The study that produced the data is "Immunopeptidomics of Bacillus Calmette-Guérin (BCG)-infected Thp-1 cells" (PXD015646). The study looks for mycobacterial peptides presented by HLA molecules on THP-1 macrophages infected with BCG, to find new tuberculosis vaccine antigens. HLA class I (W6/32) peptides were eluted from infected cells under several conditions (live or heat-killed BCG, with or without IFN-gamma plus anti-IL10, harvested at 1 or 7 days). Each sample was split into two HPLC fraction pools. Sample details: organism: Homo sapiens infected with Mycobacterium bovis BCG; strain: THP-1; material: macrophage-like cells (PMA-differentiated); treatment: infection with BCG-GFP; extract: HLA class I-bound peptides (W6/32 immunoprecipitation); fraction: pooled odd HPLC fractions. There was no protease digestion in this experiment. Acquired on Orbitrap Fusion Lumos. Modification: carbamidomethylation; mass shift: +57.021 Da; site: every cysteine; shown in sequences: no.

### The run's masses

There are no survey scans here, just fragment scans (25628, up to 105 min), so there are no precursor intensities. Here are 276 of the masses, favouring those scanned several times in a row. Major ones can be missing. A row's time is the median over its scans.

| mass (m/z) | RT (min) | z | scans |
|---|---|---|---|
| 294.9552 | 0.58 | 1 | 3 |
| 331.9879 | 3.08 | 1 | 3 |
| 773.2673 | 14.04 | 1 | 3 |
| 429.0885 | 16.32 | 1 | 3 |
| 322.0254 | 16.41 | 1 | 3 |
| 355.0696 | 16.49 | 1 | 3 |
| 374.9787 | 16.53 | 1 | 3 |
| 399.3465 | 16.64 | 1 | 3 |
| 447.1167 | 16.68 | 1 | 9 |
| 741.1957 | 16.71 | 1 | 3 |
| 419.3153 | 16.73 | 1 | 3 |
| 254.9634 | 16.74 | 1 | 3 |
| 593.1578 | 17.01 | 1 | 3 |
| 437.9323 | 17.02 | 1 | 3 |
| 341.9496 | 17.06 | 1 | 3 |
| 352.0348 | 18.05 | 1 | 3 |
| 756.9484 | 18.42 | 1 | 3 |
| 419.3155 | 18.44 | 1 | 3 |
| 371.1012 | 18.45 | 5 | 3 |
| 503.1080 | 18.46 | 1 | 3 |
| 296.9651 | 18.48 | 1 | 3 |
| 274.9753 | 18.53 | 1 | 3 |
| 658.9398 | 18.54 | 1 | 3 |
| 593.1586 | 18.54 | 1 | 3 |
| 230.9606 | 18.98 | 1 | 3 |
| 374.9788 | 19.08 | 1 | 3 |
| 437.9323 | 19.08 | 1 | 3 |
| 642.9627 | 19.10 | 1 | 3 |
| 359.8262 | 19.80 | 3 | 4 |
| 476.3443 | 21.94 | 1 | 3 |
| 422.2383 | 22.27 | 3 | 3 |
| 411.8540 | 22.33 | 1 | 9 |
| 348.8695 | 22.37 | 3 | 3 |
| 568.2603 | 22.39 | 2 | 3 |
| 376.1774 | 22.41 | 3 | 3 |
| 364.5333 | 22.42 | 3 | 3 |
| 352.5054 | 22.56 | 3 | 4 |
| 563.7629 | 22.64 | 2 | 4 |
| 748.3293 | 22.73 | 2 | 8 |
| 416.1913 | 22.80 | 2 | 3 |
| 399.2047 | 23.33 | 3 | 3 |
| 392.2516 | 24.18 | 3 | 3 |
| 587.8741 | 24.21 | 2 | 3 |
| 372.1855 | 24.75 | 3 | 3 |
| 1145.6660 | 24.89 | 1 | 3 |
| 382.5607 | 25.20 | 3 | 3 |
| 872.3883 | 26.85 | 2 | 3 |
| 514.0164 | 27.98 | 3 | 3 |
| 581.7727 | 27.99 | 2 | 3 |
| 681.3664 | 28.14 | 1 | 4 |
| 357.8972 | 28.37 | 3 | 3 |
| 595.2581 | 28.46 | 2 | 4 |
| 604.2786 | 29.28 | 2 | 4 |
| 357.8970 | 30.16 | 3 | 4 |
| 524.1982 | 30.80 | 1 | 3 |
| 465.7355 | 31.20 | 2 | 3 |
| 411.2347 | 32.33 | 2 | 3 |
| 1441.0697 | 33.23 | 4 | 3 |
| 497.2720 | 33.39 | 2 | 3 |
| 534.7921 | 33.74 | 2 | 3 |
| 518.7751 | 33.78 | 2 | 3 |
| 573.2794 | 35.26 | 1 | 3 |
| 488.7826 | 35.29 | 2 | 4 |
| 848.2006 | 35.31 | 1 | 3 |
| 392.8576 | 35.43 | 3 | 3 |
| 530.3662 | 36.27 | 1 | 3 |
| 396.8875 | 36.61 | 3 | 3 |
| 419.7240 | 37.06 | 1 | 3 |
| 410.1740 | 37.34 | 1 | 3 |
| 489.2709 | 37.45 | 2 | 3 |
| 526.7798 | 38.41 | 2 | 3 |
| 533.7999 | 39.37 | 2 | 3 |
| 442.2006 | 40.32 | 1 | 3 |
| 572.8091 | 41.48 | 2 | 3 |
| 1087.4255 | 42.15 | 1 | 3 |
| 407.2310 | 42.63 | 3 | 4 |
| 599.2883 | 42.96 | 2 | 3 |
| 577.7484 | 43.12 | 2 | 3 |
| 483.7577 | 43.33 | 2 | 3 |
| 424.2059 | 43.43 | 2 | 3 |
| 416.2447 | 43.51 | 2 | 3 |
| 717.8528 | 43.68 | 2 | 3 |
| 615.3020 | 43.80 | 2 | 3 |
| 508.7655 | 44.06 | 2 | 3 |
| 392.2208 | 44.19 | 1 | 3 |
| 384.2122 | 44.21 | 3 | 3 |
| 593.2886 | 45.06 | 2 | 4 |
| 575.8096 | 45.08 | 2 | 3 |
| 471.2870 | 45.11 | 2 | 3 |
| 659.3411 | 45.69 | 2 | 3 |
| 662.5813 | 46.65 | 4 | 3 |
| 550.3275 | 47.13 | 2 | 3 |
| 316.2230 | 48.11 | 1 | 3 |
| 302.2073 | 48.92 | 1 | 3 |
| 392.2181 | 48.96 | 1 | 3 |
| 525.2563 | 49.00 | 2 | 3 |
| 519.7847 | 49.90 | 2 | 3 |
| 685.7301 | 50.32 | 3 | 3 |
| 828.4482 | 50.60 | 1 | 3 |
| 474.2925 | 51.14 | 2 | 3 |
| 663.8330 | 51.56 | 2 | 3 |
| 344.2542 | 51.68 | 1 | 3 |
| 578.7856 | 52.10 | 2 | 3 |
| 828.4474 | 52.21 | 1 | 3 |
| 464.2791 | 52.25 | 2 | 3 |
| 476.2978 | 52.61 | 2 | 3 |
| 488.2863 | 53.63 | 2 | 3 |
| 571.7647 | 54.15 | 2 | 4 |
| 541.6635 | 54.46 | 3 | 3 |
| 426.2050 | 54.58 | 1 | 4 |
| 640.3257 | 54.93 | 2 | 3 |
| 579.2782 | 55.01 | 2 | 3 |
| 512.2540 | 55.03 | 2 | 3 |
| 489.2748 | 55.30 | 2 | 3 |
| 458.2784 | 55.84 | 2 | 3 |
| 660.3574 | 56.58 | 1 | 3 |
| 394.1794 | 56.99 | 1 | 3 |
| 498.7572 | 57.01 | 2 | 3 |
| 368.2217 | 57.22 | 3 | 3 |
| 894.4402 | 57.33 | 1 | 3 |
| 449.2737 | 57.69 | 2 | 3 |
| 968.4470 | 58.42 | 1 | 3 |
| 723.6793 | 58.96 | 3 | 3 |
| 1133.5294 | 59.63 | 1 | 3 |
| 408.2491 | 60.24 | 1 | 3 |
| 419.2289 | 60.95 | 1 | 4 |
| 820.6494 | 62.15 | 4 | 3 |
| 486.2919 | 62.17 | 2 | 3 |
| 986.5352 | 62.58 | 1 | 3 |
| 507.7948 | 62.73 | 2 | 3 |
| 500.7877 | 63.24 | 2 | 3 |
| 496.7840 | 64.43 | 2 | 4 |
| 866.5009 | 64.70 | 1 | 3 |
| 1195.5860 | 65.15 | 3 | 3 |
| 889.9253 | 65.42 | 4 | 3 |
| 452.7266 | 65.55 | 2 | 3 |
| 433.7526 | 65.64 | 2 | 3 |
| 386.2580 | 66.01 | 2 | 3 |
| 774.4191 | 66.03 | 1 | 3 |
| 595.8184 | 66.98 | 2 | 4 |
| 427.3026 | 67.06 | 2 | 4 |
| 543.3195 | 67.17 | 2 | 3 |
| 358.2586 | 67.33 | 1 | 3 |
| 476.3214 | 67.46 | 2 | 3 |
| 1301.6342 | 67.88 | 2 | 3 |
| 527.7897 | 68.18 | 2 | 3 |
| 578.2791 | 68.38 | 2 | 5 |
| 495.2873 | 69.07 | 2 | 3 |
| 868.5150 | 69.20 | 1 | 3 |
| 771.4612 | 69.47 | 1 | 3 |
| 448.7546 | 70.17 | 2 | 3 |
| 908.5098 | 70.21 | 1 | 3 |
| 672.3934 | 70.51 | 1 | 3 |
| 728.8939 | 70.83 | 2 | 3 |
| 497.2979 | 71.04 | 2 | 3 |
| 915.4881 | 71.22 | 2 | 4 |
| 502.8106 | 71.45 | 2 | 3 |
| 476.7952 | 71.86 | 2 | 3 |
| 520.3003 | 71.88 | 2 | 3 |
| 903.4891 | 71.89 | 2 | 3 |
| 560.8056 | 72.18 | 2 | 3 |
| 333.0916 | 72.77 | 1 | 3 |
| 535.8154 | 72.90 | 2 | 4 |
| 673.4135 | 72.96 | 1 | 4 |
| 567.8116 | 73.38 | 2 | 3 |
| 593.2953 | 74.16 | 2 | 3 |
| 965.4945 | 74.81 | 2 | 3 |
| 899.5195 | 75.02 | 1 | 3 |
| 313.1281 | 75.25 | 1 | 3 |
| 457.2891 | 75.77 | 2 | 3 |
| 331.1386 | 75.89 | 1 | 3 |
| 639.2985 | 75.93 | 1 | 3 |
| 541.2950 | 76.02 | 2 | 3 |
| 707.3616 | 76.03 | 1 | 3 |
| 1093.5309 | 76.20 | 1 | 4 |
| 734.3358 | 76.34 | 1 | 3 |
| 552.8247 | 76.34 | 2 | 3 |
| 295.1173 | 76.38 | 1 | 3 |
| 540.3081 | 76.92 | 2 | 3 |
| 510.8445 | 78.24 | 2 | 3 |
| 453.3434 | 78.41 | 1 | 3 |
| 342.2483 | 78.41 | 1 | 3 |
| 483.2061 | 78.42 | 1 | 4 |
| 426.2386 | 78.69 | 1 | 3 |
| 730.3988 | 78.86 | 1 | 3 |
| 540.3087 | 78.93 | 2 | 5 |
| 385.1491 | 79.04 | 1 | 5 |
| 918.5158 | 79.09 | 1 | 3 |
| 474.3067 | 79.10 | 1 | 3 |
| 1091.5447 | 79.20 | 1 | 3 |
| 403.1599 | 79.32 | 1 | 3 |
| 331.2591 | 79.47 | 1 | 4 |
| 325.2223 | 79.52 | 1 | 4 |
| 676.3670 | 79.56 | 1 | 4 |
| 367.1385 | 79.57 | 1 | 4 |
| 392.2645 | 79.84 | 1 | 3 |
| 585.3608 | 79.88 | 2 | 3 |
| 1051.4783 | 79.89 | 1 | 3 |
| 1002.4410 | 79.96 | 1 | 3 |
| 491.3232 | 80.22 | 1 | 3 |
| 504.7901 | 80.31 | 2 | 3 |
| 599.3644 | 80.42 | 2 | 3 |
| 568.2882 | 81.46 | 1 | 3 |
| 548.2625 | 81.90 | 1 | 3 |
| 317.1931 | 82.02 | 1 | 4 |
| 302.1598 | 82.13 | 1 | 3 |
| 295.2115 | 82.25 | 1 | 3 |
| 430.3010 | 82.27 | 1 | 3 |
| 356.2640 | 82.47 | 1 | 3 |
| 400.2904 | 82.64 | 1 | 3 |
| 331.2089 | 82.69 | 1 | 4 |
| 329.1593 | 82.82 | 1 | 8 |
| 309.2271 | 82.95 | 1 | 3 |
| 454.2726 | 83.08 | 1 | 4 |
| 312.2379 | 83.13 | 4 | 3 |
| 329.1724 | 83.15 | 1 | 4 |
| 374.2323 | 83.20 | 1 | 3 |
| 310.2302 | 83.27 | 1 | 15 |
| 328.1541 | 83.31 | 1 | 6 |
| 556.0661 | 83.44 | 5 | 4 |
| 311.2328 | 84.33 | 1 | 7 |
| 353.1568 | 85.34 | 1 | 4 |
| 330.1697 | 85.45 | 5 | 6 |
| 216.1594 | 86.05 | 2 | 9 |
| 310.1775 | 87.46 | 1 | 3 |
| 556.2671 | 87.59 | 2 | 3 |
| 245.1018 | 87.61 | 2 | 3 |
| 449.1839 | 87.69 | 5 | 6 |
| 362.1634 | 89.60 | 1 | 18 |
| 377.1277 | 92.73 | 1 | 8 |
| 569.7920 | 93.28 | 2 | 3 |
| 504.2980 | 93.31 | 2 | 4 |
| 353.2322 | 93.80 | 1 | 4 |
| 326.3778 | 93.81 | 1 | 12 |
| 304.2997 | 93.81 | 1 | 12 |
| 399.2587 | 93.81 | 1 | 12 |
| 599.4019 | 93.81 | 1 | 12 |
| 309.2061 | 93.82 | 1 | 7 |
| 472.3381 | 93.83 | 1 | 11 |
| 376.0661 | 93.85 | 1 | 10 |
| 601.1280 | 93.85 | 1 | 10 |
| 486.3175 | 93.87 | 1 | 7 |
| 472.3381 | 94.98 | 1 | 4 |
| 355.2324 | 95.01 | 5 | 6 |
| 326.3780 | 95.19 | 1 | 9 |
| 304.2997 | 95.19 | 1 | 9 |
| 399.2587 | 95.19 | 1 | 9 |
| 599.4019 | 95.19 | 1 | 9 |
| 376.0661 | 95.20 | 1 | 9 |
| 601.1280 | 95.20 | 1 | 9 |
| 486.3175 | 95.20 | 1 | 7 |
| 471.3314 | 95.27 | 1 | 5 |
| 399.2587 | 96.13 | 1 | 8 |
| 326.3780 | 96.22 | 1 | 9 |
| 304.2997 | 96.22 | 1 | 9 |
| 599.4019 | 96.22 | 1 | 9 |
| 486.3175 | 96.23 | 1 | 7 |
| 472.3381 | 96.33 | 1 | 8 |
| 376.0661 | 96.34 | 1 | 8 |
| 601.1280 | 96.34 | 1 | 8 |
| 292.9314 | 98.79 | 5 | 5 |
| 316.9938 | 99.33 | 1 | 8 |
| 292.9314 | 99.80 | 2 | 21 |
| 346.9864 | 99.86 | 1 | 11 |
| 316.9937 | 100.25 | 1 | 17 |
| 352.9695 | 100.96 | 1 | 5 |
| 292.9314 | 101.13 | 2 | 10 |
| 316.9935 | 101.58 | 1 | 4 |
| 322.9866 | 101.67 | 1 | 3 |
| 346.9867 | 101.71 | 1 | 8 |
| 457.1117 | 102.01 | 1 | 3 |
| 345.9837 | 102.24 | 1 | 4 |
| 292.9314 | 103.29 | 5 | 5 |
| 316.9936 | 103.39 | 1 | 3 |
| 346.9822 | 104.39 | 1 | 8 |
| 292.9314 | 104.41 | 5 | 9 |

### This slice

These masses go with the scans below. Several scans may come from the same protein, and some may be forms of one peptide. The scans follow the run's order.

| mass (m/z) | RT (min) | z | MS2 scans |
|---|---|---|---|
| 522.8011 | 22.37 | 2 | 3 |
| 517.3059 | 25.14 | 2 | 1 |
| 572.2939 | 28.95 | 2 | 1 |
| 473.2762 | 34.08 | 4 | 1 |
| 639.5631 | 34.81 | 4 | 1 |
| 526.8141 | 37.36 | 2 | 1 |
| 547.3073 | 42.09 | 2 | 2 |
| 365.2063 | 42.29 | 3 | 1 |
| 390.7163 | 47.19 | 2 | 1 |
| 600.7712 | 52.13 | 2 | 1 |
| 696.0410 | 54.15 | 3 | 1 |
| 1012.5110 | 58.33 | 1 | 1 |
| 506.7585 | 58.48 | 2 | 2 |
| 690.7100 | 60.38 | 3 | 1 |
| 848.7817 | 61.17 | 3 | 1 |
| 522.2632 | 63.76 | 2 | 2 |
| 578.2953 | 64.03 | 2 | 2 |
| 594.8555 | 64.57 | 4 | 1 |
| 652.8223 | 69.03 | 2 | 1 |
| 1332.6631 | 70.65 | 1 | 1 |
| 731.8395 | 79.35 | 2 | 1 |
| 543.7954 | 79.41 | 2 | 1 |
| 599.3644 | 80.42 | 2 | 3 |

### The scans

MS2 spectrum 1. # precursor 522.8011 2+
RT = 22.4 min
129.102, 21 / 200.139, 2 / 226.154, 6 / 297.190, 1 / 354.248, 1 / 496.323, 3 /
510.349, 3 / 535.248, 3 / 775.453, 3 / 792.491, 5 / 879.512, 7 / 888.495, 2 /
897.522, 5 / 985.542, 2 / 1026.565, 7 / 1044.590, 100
Top candidate: RPKKPGQSF
Assignment confidence: 90%
Alternatives: none found
Protein: U2 snRNP-associated SURP motif-containing protein (U2SURP, O15042, Homo sapiens)
Ion assignments:
m/z 510.35: b4
m/z 535.25: y5
m/z 775.45: b7-NH3
m/z 879.51: b8
m/z 888.50: y8
m/z 1044.59: prec

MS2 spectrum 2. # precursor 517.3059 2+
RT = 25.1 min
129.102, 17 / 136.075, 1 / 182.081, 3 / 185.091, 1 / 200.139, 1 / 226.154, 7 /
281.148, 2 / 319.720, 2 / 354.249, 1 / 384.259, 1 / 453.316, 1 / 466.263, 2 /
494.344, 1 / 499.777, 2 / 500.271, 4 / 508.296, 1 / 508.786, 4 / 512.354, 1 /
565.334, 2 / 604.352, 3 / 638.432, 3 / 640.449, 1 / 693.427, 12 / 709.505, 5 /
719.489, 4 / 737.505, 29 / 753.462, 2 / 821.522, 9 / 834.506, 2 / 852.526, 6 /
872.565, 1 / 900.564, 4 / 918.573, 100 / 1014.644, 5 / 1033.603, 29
Top candidate: DPKKVGKVY
Assignment confidence: 99%
Alternatives: none found
Protein: Mitogen-activated protein kinase-binding protein 1 (MAPKBP1, O60336, Homo sapiens)
Ion assignments:
m/z 136.08: Imm-Y
m/z 182.08: y1
m/z 185.09: a2
m/z 226.15: internal PK
m/z 281.15: y2
m/z 354.25: internal PKK
m/z 384.26: internal VGKV
m/z 453.32: internal PKKV
m/z 466.26: y4
m/z 508.30: prec-H2O^2
m/z 508.79: prec-NH3^2
m/z 565.33: y5
m/z 638.43: internal PKKVGK
m/z 693.43: y6
m/z 753.46: b7
m/z 821.52: y7
m/z 852.53: b8
m/z 918.57: y8
m/z 1033.60: prec

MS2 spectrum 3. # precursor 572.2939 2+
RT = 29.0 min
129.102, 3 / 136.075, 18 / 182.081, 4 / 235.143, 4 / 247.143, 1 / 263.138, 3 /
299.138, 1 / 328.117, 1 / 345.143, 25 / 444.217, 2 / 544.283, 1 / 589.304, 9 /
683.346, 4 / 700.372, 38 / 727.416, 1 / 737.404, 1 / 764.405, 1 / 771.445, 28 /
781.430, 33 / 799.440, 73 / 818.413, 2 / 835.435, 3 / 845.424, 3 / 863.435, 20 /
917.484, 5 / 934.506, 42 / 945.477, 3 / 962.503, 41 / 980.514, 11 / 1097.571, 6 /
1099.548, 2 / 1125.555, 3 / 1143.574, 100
Top candidate: TGREQKVYY
Assignment confidence: 99%
Alternatives: none found
Protein: Tuftelin-interacting protein 11 (TFIP11, Q9UBB9, Homo sapiens)
Ion assignments:
m/z 136.08: Imm-Y
m/z 182.08: y1
m/z 235.14: internal VY-CO
m/z 263.14: internal VY
m/z 345.14: y2
m/z 444.22: b4
m/z 683.35: b6-NH3
m/z 700.37: b6
m/z 771.45: a7
m/z 781.43: b7-H2O
m/z 799.44: b7
m/z 934.51: a8
m/z 945.48: b8-NH3
m/z 962.50: b8
m/z 1143.57: prec

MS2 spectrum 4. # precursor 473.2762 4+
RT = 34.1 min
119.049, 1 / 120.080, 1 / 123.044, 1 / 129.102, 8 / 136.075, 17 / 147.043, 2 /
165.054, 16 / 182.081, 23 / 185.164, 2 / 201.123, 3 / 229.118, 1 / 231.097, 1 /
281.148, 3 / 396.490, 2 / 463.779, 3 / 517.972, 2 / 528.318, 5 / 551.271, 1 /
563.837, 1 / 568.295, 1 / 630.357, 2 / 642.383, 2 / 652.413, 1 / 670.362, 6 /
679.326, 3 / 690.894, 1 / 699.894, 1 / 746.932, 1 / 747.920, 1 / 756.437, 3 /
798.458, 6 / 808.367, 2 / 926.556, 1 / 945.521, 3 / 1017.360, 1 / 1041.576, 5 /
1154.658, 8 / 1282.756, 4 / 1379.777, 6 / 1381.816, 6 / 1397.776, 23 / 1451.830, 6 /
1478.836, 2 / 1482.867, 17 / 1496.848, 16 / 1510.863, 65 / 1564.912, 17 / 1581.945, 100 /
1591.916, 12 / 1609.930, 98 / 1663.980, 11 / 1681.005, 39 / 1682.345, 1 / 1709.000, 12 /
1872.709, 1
Top candidate: SPRGSGKKKDIKDLVVY
Assignment confidence: 99%
Alternatives: none found
Protein: NF-kappa-B-repressing factor (NKRF, O15226, Homo sapiens)
Ion assignments:
m/z 136.08: Imm-Y
m/z 182.08: y1
m/z 201.12: internal DI-CO
m/z 229.12: internal DI
m/z 281.15: y2
m/z 463.78: b9^2
m/z 670.36: b7
m/z 746.93: y13^2
m/z 798.46: b8
m/z 926.56: b9
m/z 1041.58: b10
m/z 1154.66: b11
m/z 1282.76: b12
m/z 1379.78: b13-H2O
m/z 1397.78: b13
m/z 1482.87: a14
m/z 1510.86: b14
m/z 1581.95: a15
m/z 1591.92: b15-H2O
m/z 1609.93: b15
m/z 1681.01: a16
m/z 1709.00: b16

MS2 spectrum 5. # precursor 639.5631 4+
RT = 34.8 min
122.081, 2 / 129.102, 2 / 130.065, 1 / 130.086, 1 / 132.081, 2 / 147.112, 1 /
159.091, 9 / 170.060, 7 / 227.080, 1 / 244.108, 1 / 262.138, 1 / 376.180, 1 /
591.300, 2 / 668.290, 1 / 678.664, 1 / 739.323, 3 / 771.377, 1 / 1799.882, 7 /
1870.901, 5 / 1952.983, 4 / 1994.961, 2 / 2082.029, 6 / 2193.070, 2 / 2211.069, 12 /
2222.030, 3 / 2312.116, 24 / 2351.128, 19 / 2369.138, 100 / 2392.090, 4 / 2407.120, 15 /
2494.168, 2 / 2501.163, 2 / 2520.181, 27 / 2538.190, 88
Top candidate: WGTEEFERSKRKNPAAYENDK
Assignment confidence: 99%
Alternatives: none found
Protein: Cytochrome b-c1 complex subunit 8 (UQCRQ, O14949, Homo sapiens)
Ion assignments:
m/z 129.10: y1-H2O
m/z 130.09: y1-NH3
m/z 147.11: y1
m/z 159.09: Imm-W
m/z 244.11: b2
m/z 262.14: y2
m/z 376.18: y3
m/z 668.29: y5
m/z 739.32: y6
m/z 771.38: y19^3
m/z 1799.88: b15-NH3
m/z 1870.90: b16-NH3
m/z 1952.98: y16
m/z 2082.03: y17
m/z 2193.07: y18-H2O
m/z 2211.07: y18
m/z 2312.12: y19
m/z 2351.13: y20-H2O
m/z 2369.14: y20
m/z 2392.09: b20-NH3

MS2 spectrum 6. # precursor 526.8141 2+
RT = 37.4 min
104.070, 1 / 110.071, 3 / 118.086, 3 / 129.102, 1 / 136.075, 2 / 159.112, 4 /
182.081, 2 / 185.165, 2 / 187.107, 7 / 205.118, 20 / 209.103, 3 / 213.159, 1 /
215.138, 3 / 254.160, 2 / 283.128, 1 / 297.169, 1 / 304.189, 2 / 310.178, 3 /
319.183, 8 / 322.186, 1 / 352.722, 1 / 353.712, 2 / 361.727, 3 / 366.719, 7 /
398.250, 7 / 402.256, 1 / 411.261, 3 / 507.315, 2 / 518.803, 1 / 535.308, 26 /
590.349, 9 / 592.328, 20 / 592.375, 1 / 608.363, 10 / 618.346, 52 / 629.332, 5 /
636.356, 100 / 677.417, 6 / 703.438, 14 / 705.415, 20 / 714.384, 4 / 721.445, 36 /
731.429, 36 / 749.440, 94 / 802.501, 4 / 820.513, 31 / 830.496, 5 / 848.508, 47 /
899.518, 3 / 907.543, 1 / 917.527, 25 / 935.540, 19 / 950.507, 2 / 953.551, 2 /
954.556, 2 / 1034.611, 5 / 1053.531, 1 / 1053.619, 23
Top candidate: RLQHTLVSV
Assignment confidence: 99%
Alternatives: none found
Protein: Kelch repeat and BTB domain-containing protein 4 (KBTBD4, Q9NVX7, Homo sapiens)
Ion assignments:
m/z 110.07: Imm-H
m/z 118.09: y1
m/z 185.17: internal LV-CO
m/z 187.11: y2-H2O
m/z 205.12: y2
m/z 213.16: internal LV
m/z 215.14: internal TL
m/z 304.19: y3
m/z 319.18: y6-H2O^2
m/z 398.25: b3
m/z 507.32: a4
m/z 535.31: b4
m/z 608.36: a5
m/z 618.35: b5-H2O
m/z 636.36: b5
m/z 721.45: a6
m/z 731.43: b6-H2O
m/z 749.44: b6
m/z 820.51: a7
m/z 830.50: b7-H2O
m/z 848.51: b7
m/z 907.54: a8
m/z 917.53: b8-H2O
m/z 935.54: b8

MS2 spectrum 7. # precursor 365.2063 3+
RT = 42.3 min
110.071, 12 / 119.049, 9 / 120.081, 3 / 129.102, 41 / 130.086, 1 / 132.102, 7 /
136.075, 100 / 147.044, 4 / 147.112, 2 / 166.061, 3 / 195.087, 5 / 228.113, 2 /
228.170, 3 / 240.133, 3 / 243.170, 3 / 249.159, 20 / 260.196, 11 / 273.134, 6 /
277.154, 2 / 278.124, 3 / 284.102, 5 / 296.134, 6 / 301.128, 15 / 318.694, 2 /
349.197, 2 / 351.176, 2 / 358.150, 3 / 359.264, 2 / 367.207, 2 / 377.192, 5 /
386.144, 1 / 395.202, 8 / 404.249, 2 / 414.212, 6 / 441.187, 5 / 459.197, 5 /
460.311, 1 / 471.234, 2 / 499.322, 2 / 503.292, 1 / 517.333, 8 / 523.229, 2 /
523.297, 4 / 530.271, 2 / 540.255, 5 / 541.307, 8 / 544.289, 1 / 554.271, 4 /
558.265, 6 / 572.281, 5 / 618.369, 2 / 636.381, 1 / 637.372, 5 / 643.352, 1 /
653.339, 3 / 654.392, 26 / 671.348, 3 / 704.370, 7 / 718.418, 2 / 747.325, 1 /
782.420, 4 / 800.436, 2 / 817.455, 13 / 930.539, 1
Top candidate: YIYHGTVKL
Assignment confidence: 99%
Alternatives: none found
Protein: Kelch repeat and BTB domain-containing protein 4 (KBTBD4, Q9NVX7, Homo sapiens)
Ion assignments:
m/z 110.07: Imm-H
m/z 132.10: y1
m/z 136.08: Imm-Y
m/z 195.09: internal HG
m/z 228.17: internal VK
m/z 243.17: y2-NH3
m/z 249.16: a2
m/z 260.20: y2
m/z 273.13: internal YH-CO
m/z 277.15: b2
m/z 278.12: internal HGT-H2O
m/z 296.13: internal HGT
m/z 301.13: internal YH
m/z 318.69: y6-H2O^2
m/z 358.15: internal YHG
m/z 359.26: y3
m/z 395.20: internal HGTV
m/z 414.21: internal IYH
m/z 459.20: internal YHGT
m/z 460.31: y4
m/z 471.23: internal IYHG
m/z 499.32: y5-H2O
m/z 517.33: y5
m/z 636.38: y6-H2O
m/z 654.39: y6
m/z 817.46: y7
m/z 930.54: y8

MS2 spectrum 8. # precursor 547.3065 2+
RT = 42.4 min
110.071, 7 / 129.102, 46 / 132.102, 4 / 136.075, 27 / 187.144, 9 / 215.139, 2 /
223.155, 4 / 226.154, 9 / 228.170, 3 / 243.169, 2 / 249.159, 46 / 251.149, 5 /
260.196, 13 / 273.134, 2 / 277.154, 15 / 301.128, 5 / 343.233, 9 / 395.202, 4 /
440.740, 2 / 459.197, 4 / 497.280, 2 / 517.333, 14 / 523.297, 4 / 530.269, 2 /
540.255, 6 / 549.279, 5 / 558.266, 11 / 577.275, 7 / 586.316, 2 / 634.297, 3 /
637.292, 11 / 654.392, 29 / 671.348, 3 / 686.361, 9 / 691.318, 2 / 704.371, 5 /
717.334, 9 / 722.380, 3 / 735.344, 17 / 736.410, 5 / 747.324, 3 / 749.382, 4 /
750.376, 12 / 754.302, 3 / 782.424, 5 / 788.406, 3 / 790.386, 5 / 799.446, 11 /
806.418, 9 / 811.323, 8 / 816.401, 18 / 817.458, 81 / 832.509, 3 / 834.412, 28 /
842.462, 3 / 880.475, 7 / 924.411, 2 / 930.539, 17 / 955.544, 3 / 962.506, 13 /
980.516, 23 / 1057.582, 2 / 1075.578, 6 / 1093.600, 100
Same neutral mass as scan 7, in a different charge state and at about the same time. Recurring here: scan 7's b2, y1, y2, y5, y6, y7 and y8.
Top candidate: YIYHGTVKL
Assignment confidence: 99%
Alternatives: none found
Protein: Kelch repeat and BTB domain-containing protein 4 (KBTBD4, Q9NVX7, Homo sapiens)
Ion assignments:
m/z 110.07: Imm-H
m/z 132.10: y1
m/z 136.08: Imm-Y
m/z 228.17: internal VK
m/z 243.17: y2-NH3
m/z 249.16: a2
m/z 260.20: y2
m/z 273.13: internal YH-CO
m/z 277.15: b2
m/z 301.13: internal YH
m/z 395.20: internal HGTV
m/z 459.20: internal YHGT
m/z 517.33: y5
m/z 549.28: a4
m/z 577.28: b4
m/z 634.30: b5
m/z 654.39: y6
m/z 717.33: b6-H2O
m/z 735.34: b6
m/z 799.45: y7-H2O
m/z 806.42: a7
m/z 816.40: b7-H2O
m/z 817.46: y7
m/z 834.41: b7
m/z 930.54: y8
m/z 962.51: b8
m/z 1093.60: prec

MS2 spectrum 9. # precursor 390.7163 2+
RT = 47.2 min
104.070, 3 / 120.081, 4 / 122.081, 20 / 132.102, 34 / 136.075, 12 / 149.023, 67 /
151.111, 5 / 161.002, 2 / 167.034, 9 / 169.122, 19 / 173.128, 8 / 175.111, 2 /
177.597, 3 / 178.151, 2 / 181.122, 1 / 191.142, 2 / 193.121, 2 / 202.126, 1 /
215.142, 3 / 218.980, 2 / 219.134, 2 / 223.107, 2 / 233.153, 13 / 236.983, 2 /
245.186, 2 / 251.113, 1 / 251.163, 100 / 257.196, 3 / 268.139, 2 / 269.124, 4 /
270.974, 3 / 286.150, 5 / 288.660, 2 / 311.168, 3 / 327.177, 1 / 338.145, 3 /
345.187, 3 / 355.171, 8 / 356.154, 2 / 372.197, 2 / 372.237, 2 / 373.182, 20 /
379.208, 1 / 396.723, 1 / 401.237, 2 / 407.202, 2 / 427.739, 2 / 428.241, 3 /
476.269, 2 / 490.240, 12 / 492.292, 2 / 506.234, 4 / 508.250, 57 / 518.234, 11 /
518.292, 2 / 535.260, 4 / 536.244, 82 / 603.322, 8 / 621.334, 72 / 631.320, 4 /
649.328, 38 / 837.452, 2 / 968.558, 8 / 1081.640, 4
Top candidate: unassigned

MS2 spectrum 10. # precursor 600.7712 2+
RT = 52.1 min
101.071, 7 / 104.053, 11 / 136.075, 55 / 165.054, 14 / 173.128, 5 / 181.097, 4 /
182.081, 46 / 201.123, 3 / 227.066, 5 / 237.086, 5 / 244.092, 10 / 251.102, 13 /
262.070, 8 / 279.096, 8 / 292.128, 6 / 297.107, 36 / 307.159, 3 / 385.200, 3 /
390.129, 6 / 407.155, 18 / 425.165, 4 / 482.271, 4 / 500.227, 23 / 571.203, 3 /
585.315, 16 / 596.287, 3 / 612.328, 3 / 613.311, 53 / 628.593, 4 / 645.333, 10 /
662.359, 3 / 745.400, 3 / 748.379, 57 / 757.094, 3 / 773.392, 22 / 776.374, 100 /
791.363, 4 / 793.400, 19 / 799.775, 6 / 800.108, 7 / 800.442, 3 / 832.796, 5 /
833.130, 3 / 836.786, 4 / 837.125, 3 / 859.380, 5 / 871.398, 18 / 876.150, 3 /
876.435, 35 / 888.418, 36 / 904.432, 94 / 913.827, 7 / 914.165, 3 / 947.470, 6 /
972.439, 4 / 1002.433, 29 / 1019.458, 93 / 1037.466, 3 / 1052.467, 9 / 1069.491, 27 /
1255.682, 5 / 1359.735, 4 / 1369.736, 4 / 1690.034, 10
Top candidate: MPRDIYQDY
Assignment confidence: 99%
Alternatives: none found
Protein: NF-kappa-B-repressing factor (NKRF, O15226, Homo sapiens)
Ion assignments:
m/z 101.07: Imm-Q
m/z 104.05: Imm-M
m/z 136.08: Imm-Y
m/z 182.08: y1
m/z 244.09: internal QD
m/z 279.10: y2-H2O
m/z 292.13: internal YQ
m/z 297.11: y2
m/z 307.16: b5^2
m/z 385.20: b3
m/z 407.16: y3-H2O
m/z 425.17: y3
m/z 482.27: internal PRDI
m/z 500.23: b4
m/z 571.20: y4-NH3
m/z 585.32: a5
m/z 596.29: b5-NH3
m/z 613.31: b5
m/z 645.33: internal PRDIY
m/z 748.38: a6
m/z 773.39: internal PRDIYQ
m/z 776.37: b6
m/z 876.44: a7
m/z 904.43: b7
m/z 972.44: y7
m/z 1002.43: b8-NH3
m/z 1019.46: b8
m/z 1052.47: y8-NH3
m/z 1069.49: y8

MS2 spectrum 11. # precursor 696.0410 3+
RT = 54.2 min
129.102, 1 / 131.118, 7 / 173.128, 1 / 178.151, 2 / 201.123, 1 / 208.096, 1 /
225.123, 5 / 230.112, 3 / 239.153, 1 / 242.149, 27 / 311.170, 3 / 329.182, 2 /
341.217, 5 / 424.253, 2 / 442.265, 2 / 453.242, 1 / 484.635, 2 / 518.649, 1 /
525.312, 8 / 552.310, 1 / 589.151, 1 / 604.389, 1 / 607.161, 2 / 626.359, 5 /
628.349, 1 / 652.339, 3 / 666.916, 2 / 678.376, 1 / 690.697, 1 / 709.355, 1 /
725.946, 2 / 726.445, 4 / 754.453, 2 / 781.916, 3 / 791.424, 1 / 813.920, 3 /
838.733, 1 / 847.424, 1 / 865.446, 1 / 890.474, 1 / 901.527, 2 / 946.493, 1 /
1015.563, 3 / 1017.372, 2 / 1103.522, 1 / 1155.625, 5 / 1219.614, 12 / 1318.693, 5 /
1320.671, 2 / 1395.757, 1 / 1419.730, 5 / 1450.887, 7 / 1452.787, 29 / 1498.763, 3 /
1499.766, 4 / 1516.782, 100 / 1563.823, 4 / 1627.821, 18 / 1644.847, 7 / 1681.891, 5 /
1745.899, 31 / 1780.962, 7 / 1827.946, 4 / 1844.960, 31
Top candidate: LQVTQPTVGM[+15.9949]NFKTPRGPV
Assignment confidence: 99%
Alternatives: none found
Protein: Small ribosomal subunit protein eS17 (RPS17, P08708, Homo sapiens)
Ion assignments:
m/z 173.13: internal VT-CO
m/z 201.12: internal VT
m/z 225.12: b2-NH3
m/z 230.11: internal TQ
m/z 242.15: b2
m/z 311.17: internal QVT-H2O
m/z 329.18: internal QVT
m/z 341.22: b3
m/z 424.25: b4-H2O
m/z 442.27: b4
m/z 525.31: y5
m/z 552.31: b5-H2O
m/z 626.36: y6
m/z 754.45: y7
m/z 813.92: y15-H2O^2
m/z 901.53: y8
m/z 1015.56: y9
m/z 1155.63: y11-CH4SO
m/z 1219.61: y11
m/z 1318.69: y12
m/z 1419.73: y13
m/z 1452.79: y14-CH4SO
m/z 1498.76: y14-H2O
m/z 1499.77: y14-NH3
m/z 1516.78: y14
m/z 1627.82: y15-NH3
m/z 1644.85: y15
m/z 1681.89: y16-CH4SO
m/z 1745.90: y16
m/z 1780.96: y17-CH4SO
m/z 1827.95: y17-NH3
m/z 1844.96: y17

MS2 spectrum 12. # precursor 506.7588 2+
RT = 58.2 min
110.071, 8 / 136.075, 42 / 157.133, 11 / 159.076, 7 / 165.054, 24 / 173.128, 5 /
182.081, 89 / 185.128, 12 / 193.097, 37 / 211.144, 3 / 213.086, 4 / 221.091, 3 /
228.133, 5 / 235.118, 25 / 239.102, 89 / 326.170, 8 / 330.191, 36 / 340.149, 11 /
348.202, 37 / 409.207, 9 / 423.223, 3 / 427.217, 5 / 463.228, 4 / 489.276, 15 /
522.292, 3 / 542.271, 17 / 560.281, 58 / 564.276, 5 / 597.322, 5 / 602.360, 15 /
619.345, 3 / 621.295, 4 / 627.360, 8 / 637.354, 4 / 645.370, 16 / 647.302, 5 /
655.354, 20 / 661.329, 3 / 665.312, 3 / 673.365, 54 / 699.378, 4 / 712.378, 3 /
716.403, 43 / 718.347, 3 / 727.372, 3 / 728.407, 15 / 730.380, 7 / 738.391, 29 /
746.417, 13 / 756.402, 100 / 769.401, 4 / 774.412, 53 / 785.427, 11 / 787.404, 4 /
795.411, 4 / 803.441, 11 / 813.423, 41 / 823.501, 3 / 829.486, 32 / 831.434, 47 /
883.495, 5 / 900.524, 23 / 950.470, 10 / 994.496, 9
Top candidate: HPIPDLTGY
Assignment confidence: 99%
Alternatives: none found
Protein: V-type proton ATPase subunit B, brain isoform (ATP6V1B2, P21281, Homo sapiens)
Ion assignments:
m/z 110.07: Imm-H
m/z 136.08: Imm-Y
m/z 159.08: internal TG
m/z 182.08: y1
m/z 211.14: internal PI
m/z 213.09: internal PD
m/z 221.09: y2-H2O
m/z 235.12: b2
m/z 239.10: y2
m/z 326.17: internal IPD
m/z 330.19: b3-H2O
m/z 340.15: y3
m/z 348.20: b3
m/z 423.22: internal PIPD
m/z 427.22: internal PDLT
m/z 542.27: b5-H2O
m/z 560.28: b5
m/z 637.35: internal PIPDLT
m/z 645.37: a6
m/z 647.30: y6-H2O
m/z 655.35: b6-H2O
m/z 665.31: y6
m/z 673.37: b6
m/z 746.42: a7
m/z 756.40: b7-H2O
m/z 774.41: b7
m/z 803.44: a8
m/z 813.42: b8-H2O
m/z 831.43: b8

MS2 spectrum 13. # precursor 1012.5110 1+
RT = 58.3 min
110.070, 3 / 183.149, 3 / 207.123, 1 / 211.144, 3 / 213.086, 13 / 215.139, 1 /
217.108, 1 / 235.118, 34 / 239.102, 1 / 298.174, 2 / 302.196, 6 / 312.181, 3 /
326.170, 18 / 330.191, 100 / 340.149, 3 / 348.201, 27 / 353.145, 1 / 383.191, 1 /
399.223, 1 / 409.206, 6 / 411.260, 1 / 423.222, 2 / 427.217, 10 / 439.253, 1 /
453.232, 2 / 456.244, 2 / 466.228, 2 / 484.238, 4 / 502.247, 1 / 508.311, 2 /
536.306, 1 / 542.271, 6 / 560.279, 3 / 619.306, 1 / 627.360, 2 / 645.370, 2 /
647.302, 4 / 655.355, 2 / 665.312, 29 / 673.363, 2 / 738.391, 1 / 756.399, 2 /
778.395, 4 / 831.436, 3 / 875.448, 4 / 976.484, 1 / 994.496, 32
The same neutral mass as scan 12, in a different charge state and at about the same time. Shared peaks include scan 12's b2, b3, b5, b6, b8, y2, y3 and y6.
Top candidate: HPIPDLTGY
Assignment confidence: 99%
Alternatives: none found
Protein: V-type proton ATPase subunit B, brain isoform (ATP6V1B2, P21281, Homo sapiens)
Ion assignments:
m/z 110.07: Imm-H
m/z 183.15: internal PI-CO
m/z 207.12: a2
m/z 211.14: internal PI
m/z 213.09: internal PD
m/z 215.14: internal LT
m/z 235.12: b2
m/z 239.10: y2
m/z 326.17: internal IPD
m/z 340.15: y3
m/z 348.20: b3
m/z 423.22: internal PIPD
m/z 427.22: internal PDLT
m/z 439.25: internal IPDL
m/z 453.23: y4
m/z 484.24: internal PDLTG
m/z 536.31: internal PIPDL
m/z 542.27: b5-H2O
m/z 560.28: b5
m/z 645.37: a6
m/z 647.30: y6-H2O
m/z 655.36: b6-H2O
m/z 665.31: y6
m/z 673.36: b6
m/z 756.40: b7-H2O
m/z 778.40: y7
m/z 831.44: b8
m/z 875.45: y8
m/z 994.50: prec-H2O

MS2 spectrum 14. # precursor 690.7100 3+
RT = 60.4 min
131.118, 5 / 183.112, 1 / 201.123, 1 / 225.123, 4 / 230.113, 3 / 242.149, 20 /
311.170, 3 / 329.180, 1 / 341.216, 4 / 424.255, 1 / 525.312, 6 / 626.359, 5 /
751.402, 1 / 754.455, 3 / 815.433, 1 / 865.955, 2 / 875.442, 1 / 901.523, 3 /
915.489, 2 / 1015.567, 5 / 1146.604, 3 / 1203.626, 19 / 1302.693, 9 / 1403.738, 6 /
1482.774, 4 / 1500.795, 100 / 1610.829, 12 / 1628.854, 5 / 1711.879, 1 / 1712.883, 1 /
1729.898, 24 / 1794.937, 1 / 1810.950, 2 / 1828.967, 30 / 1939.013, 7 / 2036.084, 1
Compared with scan 11, the neutral mass is about 15.99 Da lighter. Shared peaks include scan 11's b2, b3, y5, y6, y7, y8 and y9. Shifted by that mass: scan 11's y11 to 1203.63, y12 to 1302.69, y13 to 1403.74, y14 to 1500.80, y15 to 1628.85.
Top candidate: LQVTQPTVGMNFKTPRGPV
Assignment confidence: 99%
Alternatives: none found
Protein: Small ribosomal subunit protein eS17 (RPS17, P08708, Homo sapiens)
Ion assignments:
m/z 183.11: internal VT-H2O
m/z 201.12: internal VT
m/z 225.12: b2-NH3
m/z 230.11: internal TQ
m/z 242.15: b2
m/z 311.17: internal QVT-H2O
m/z 329.18: internal QVT
m/z 341.22: b3
m/z 424.26: b4-H2O
m/z 525.31: y5
m/z 626.36: y6
m/z 751.40: b7-NH3
m/z 754.46: y7
m/z 901.52: y8
m/z 1015.57: y9
m/z 1146.60: y10
m/z 1203.63: y11
m/z 1302.69: y12
m/z 1403.74: y13
m/z 1482.77: y14-H2O
m/z 1500.80: y14
m/z 1610.83: y15-H2O
m/z 1628.85: y15
m/z 1711.88: y16-H2O
m/z 1712.88: y16-NH3
m/z 1729.90: y16
m/z 1810.95: y17-H2O
m/z 1828.97: y17
m/z 1939.01: y18-H2O

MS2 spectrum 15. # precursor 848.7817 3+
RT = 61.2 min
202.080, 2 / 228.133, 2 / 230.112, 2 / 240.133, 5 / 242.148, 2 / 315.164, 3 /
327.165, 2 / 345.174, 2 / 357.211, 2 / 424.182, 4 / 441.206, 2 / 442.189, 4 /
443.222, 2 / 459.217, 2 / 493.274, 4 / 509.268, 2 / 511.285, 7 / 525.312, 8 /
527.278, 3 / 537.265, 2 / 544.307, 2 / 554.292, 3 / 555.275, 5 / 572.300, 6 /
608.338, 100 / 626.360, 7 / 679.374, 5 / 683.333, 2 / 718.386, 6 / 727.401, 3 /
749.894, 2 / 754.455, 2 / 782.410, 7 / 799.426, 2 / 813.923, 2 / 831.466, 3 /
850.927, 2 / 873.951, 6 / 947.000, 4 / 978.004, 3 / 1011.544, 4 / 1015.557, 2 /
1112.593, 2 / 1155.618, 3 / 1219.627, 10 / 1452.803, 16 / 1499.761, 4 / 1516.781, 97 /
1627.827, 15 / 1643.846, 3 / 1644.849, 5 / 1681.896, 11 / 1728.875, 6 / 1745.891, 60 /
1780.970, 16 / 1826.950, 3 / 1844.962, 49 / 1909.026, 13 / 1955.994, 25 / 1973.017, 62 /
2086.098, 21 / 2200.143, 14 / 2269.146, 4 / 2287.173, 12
Relative to scan 11, the neutral mass is about 458.22 Da heavier. The peaks in common include that scan's y6, y7, y9, y11, y14, y15, y16 and y17. Shifted by that mass: scan 11's b3 to 799.43 (b8 here).
Top candidate: GSLSNLQVTQPTVGM[+15.9949]NFKTPRGPV
Assignment confidence: 99%
Alternatives: none found
Protein: Small ribosomal subunit protein eS17 (RPS17, P08708, Homo sapiens)
Ion assignments:
m/z 202.08: internal SN
m/z 228.13: internal NL
m/z 230.11: internal TQ
m/z 240.13: b3-H2O
m/z 315.16: internal LSN
m/z 327.17: b4-H2O
m/z 345.17: b4
m/z 441.21: b5-H2O
m/z 442.19: b5-NH3
m/z 443.22: internal SNLQ
m/z 459.22: b5
m/z 525.31: y5
m/z 544.31: a6
m/z 554.29: b6-H2O
m/z 555.28: b6-NH3
m/z 572.30: b6
m/z 626.36: y6
m/z 683.33: b7-NH3
m/z 749.89: y14-H2O^2
m/z 754.46: y7
m/z 799.43: b8
m/z 813.92: y15-H2O^2
m/z 978.00: y18-H2O^2
m/z 1015.56: y9
m/z 1155.62: y11-CH4SO
m/z 1219.63: y11
m/z 1499.76: y14-NH3
m/z 1516.78: y14
m/z 1627.83: y15-NH3
m/z 1644.85: y15
m/z 1681.90: y16-CH4SO
m/z 1728.88: y16-NH3
m/z 1745.89: y16
m/z 1780.97: y17-CH4SO
m/z 1826.95: y17-H2O
m/z 1844.96: y17
m/z 1909.03: y18-CH4SO
m/z 1955.99: y18-NH3
m/z 1973.02: y18
m/z 2086.10: y19
m/z 2200.14: y20
m/z 2269.15: y21-H2O
m/z 2287.17: y21
Looks chimeric with: LGAPPGPQL [z=1] - b3 242.15, y3 357.21, b6 493.27, y5 511.29, y6 608.34, y7 679.37, b8 718.39

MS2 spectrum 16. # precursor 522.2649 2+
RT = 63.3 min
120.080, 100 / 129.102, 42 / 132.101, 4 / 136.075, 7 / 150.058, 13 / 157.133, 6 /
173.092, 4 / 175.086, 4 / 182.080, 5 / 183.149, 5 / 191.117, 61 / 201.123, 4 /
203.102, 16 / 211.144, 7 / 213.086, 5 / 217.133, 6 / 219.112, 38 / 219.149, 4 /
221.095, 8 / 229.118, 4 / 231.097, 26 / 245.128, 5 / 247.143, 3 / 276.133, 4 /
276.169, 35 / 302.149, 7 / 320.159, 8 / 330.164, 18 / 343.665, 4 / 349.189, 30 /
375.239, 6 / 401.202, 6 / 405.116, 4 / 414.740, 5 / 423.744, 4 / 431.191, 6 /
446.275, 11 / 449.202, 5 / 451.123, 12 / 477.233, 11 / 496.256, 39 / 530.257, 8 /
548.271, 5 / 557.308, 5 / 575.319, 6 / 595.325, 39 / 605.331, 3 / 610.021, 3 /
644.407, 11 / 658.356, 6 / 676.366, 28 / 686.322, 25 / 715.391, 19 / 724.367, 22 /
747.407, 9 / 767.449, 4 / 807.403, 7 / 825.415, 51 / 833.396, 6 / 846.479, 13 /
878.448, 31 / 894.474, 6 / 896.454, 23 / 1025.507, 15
Top candidate: FATEVFKAM
Assignment confidence: 99%
Alternatives: none found
Protein: Dihydropyrimidine dehydrogenase [NADP(+)] (DPYD, Q12882, Homo sapiens)
Ion assignments:
m/z 120.08: Imm-F
m/z 150.06: y1
m/z 173.09: internal AT
m/z 191.12: a2
m/z 201.12: internal EV-CO
m/z 203.10: internal TE-CO
m/z 213.09: internal TE-H2O
m/z 219.11: b2
m/z 219.15: internal VF-CO
m/z 221.10: y2
m/z 229.12: internal EV
m/z 231.10: internal TE
m/z 247.14: internal VF
m/z 276.17: internal FK
m/z 302.15: b3-H2O
m/z 320.16: b3
m/z 330.16: internal TEV
m/z 349.19: y3
m/z 375.24: internal VFK
m/z 401.20: internal ATEV
m/z 431.19: b4-H2O
m/z 446.28: internal VFKA
m/z 449.20: b4
m/z 477.23: internal TEVF
m/z 496.26: y4
m/z 530.26: b5-H2O
m/z 548.27: b5
m/z 595.33: y5
m/z 724.37: y6
m/z 807.40: y7-H2O
m/z 825.42: y7
m/z 878.45: y8-H2O
m/z 894.47: b8
m/z 896.45: y8

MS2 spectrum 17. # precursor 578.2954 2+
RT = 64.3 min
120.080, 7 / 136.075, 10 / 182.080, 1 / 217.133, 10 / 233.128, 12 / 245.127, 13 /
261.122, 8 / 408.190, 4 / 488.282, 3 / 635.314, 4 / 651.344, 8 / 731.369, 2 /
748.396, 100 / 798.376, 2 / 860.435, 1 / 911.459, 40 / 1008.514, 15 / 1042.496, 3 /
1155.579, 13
Top candidate: FPYPYAERL
Assignment confidence: 99%
Alternatives: none found
Protein: Glutamate receptor ionotropic, NMDA 2D (GRIN2D, O15399, Homo sapiens)
Ion assignments:
m/z 120.08: Imm-F
m/z 136.08: Imm-Y
m/z 217.13: a2
m/z 233.13: internal PY-CO
m/z 245.13: b2
m/z 261.12: internal PY
m/z 408.19: b3
m/z 488.28: y4
m/z 651.34: y5
m/z 731.37: y6-NH3
m/z 748.40: y6
m/z 911.46: y7
m/z 1008.51: y8
m/z 1155.58: prec

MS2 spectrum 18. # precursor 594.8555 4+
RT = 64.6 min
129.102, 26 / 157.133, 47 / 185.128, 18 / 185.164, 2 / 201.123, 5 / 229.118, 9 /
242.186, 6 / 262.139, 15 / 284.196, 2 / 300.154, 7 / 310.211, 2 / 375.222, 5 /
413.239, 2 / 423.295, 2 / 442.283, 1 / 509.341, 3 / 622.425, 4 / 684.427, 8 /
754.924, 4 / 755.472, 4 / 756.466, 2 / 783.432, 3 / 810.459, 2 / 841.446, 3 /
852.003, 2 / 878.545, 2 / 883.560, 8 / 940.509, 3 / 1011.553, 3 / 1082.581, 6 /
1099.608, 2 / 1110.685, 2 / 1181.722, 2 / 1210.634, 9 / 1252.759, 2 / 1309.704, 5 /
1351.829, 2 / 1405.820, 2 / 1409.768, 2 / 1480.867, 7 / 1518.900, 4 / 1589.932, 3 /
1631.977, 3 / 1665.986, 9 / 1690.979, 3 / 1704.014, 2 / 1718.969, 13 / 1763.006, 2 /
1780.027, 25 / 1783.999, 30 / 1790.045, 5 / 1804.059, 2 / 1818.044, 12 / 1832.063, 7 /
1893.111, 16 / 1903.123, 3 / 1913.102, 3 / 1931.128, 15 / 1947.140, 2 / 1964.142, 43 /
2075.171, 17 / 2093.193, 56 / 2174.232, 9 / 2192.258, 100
Top candidate: unknown

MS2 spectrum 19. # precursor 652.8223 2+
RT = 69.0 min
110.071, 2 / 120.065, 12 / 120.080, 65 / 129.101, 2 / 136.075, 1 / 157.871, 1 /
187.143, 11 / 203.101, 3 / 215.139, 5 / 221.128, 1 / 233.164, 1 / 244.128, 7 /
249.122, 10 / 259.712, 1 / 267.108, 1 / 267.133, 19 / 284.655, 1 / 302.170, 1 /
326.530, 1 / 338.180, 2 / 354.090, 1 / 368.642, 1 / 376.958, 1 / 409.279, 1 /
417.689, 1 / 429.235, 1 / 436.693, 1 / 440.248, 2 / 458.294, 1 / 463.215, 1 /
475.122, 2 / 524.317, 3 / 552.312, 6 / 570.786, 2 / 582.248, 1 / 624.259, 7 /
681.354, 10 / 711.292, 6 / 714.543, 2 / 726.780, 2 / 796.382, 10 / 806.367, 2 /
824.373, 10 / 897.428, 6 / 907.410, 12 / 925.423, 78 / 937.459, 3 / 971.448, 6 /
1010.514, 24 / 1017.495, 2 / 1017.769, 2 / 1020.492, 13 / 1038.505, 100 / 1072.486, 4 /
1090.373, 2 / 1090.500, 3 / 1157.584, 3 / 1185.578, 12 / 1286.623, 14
Top candidate: TLSLHEDELFT
Assignment confidence: 99%
Alternatives: none found
Protein: Galactocerebrosidase (GALC, P54803, Homo sapiens)
Ion assignments:
m/z 110.07: Imm-H
m/z 120.07: y1
m/z 120.08: Imm-F
m/z 187.14: a2
m/z 215.14: b2
m/z 249.12: y2-H2O
m/z 267.11: internal HE
m/z 267.13: y2
m/z 302.17: b3
m/z 338.18: internal SLH
m/z 436.69: y7-H2O^2
m/z 463.22: b8^2
m/z 524.32: a5
m/z 552.31: b5
m/z 681.35: b6
m/z 796.38: b7
m/z 897.43: a8
m/z 907.41: b8-H2O
m/z 925.42: b8
m/z 1010.51: a9
m/z 1020.49: b9-H2O
m/z 1038.51: b9
m/z 1072.49: y9-H2O
m/z 1090.50: y9
m/z 1157.58: a10
m/z 1185.58: b10

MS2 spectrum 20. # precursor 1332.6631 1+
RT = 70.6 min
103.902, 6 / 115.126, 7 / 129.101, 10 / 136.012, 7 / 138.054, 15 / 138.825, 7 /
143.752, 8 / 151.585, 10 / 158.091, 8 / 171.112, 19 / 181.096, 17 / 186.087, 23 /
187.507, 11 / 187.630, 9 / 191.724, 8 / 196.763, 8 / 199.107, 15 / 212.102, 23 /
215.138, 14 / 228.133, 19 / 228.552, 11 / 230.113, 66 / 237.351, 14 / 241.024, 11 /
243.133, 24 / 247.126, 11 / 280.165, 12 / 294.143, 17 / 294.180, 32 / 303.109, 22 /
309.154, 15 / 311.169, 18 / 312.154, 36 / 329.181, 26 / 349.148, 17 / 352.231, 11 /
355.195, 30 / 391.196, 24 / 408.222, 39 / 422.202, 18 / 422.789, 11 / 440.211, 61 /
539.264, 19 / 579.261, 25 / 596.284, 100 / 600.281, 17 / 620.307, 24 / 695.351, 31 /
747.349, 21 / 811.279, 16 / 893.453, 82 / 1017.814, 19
Top candidate: [-17.0265]-QVTQPTVGMNFK
Assignment confidence: 99%
Alternatives: none found
Protein: Small ribosomal subunit protein eS17 (RPS17, P08708, Homo sapiens)
Ion assignments:
m/z 129.10: y1-H2O
m/z 294.18: y2
m/z 303.11: internal GMN
m/z 311.17: internal VTQ-H2O
m/z 312.15: b3
m/z 329.18: internal VTQ
m/z 355.20: internal PTVG
m/z 408.22: y3
m/z 440.21: b4
m/z 539.26: y4
m/z 596.28: y5
m/z 600.28: internal PTVGMN
m/z 620.31: b6-H2O
m/z 695.35: y6
m/z 893.45: y8

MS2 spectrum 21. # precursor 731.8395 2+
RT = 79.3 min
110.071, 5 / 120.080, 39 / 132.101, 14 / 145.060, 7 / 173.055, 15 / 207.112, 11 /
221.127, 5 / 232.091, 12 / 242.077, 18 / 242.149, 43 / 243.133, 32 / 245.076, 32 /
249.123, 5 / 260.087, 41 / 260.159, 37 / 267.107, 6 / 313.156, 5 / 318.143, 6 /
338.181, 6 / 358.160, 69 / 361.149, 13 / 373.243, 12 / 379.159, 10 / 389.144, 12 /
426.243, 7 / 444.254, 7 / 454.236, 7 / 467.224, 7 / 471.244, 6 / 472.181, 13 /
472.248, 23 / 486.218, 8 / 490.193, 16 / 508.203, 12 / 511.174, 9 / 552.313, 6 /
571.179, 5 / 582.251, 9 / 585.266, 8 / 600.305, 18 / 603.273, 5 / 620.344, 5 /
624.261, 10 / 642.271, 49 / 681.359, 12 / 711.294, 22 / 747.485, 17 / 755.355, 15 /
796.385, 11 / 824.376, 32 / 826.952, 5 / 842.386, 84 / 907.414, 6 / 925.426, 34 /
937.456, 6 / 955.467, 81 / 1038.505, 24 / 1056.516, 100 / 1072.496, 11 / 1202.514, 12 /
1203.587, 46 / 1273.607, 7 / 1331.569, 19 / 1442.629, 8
Top candidate: DGSFTLSLHEDEL
Assignment confidence: 99%
Alternatives: none found
Protein: Galactocerebrosidase (GALC, P54803, Homo sapiens)
Ion assignments:
m/z 110.07: Imm-H
m/z 120.08: Imm-F
m/z 132.10: y1
m/z 145.06: a2
m/z 173.06: b2
m/z 221.13: internal FT-CO
m/z 232.09: a3
m/z 242.08: b3-H2O
m/z 243.13: y2-H2O
m/z 245.08: internal ED
m/z 249.12: internal FT
m/z 260.09: b3
m/z 267.11: internal HE
m/z 338.18: internal SLH
m/z 358.16: y3-H2O
m/z 389.14: b4-H2O
m/z 467.22: internal SLHE
m/z 490.19: b5-H2O
m/z 508.20: b5
m/z 511.17: internal HEDE
m/z 603.27: b6-H2O
m/z 624.26: y5-H2O
m/z 642.27: y5
m/z 755.36: y6
m/z 824.38: y7-H2O
m/z 842.39: y7
m/z 937.46: y8-H2O
m/z 955.47: y8
m/z 1038.51: y9-H2O
m/z 1056.52: y9
m/z 1203.59: y10
m/z 1331.57: b12

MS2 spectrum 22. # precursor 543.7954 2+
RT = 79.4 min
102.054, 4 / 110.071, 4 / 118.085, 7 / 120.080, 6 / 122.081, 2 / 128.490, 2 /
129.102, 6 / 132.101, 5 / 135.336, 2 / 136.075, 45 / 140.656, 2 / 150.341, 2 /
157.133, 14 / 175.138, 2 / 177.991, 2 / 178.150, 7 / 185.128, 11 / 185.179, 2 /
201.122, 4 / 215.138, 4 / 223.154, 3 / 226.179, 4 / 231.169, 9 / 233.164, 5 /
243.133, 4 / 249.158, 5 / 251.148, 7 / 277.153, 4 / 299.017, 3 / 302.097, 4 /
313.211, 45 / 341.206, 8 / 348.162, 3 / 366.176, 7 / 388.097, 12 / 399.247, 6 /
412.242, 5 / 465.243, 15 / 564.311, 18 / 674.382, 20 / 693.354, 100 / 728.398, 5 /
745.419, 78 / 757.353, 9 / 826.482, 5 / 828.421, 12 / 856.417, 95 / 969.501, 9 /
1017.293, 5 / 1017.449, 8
Top candidate: HLDVVEYLV
Assignment confidence: 99%
Alternatives: none found
Protein: Protein fem-1 homolog A (FEM1A, Q9BSK4, Homo sapiens)
Ion assignments:
m/z 102.05: Imm-E
m/z 110.07: Imm-H
m/z 118.09: y1
m/z 136.08: Imm-Y
m/z 223.15: a2
m/z 231.17: y2
m/z 249.16: internal YL-CO
m/z 251.15: b2
m/z 277.15: internal YL
m/z 348.16: b3-H2O
m/z 366.18: b3
m/z 465.24: b4
m/z 564.31: b5
m/z 693.35: b6
m/z 828.42: a7
m/z 856.42: b7
m/z 969.50: b8

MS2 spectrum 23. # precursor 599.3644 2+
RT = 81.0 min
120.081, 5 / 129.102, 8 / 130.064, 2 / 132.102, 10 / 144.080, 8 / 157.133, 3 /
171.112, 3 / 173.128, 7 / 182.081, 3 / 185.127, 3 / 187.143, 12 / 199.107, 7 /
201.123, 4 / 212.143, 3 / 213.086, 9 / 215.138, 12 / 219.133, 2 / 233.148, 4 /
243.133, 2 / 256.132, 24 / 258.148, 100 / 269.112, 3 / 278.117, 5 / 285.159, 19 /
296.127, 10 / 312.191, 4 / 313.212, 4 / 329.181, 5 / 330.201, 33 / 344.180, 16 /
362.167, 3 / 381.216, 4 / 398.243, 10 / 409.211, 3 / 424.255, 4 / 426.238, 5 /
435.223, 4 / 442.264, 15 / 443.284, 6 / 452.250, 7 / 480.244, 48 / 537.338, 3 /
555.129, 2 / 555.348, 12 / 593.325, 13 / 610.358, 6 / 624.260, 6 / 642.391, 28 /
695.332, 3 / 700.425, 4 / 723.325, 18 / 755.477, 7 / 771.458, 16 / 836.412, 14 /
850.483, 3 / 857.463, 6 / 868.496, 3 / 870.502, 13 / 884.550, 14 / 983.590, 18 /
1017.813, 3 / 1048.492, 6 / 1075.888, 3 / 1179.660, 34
Top candidate: none found

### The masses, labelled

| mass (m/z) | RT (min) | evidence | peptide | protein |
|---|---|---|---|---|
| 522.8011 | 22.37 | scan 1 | RPKKPGQSF | U2SURP |
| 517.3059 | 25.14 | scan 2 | DPKKVGKVY | MAPKBP1 |
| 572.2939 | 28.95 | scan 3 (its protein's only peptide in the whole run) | TGREQKVYY | TFIP11 (rests on one peptide) |
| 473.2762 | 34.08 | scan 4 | SPRGSGKKKDIKDLVVY | NKRF |
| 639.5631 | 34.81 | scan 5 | WGTEEFERSKRKNPAAYENDK | UQCRQ |
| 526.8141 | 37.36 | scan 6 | RLQHTLVSV | KBTBD4 |
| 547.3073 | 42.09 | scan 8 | YIYHGTVKL | KBTBD4 |
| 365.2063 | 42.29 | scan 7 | YIYHGTVKL | KBTBD4 |
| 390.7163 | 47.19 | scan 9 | no label | - |
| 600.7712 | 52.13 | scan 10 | MPRDIYQDY | NKRF |
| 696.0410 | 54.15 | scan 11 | LQVTQPTVGM[+15.9949]NFKTPRGPV | RPS17 |
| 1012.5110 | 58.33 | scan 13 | HPIPDLTGY | ATP6V1B2 |
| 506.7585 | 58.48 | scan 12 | HPIPDLTGY | ATP6V1B2 |
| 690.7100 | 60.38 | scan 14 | LQVTQPTVGMNFKTPRGPV | RPS17 |
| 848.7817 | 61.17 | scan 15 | GSLSNLQVTQPTVGM[+15.9949]NFKTPRGPV | RPS17 |
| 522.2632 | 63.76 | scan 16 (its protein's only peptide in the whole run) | FATEVFKAM | DPYD (rests on one peptide) |
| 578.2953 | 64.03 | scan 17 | FPYPYAERL | GRIN2D |
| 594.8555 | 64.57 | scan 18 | no label | - |
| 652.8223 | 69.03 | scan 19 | TLSLHEDELFT | GALC |
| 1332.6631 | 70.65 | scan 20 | [-17.0265]-QVTQPTVGMNFK | RPS17 |
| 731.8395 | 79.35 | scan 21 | DGSFTLSLHEDEL | GALC |
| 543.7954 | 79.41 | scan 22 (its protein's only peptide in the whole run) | HLDVVEYLV | FEM1A (rests on one peptide) |
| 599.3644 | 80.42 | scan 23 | no label | - |

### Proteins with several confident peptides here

- Scans 4 and 10: 2 peptides of NF-kappa-B-repressing factor (NKRF, O15226, Homo sapiens). These scans cover residues 92-100 and 429-445 of its 690 residues.
- Scans 6, 7 and 8: 2 peptides of Kelch repeat and BTB domain-containing protein 4 (KBTBD4, Q9NVX7, Homo sapiens). These scans cover residues 118-126 and 334-342 of its 534 residues.
- Scans 11, 14, 15 and 20: 3 peptides of Small ribosomal subunit protein eS17 (RPS17, P08708, Homo sapiens). These scans cover residues 112-135 of its 135 residues.
- Scans 19 and 21: 2 peptides of Galactocerebrosidase (GALC, P54803, Homo sapiens). These scans cover residues 451-465 of its 685 residues.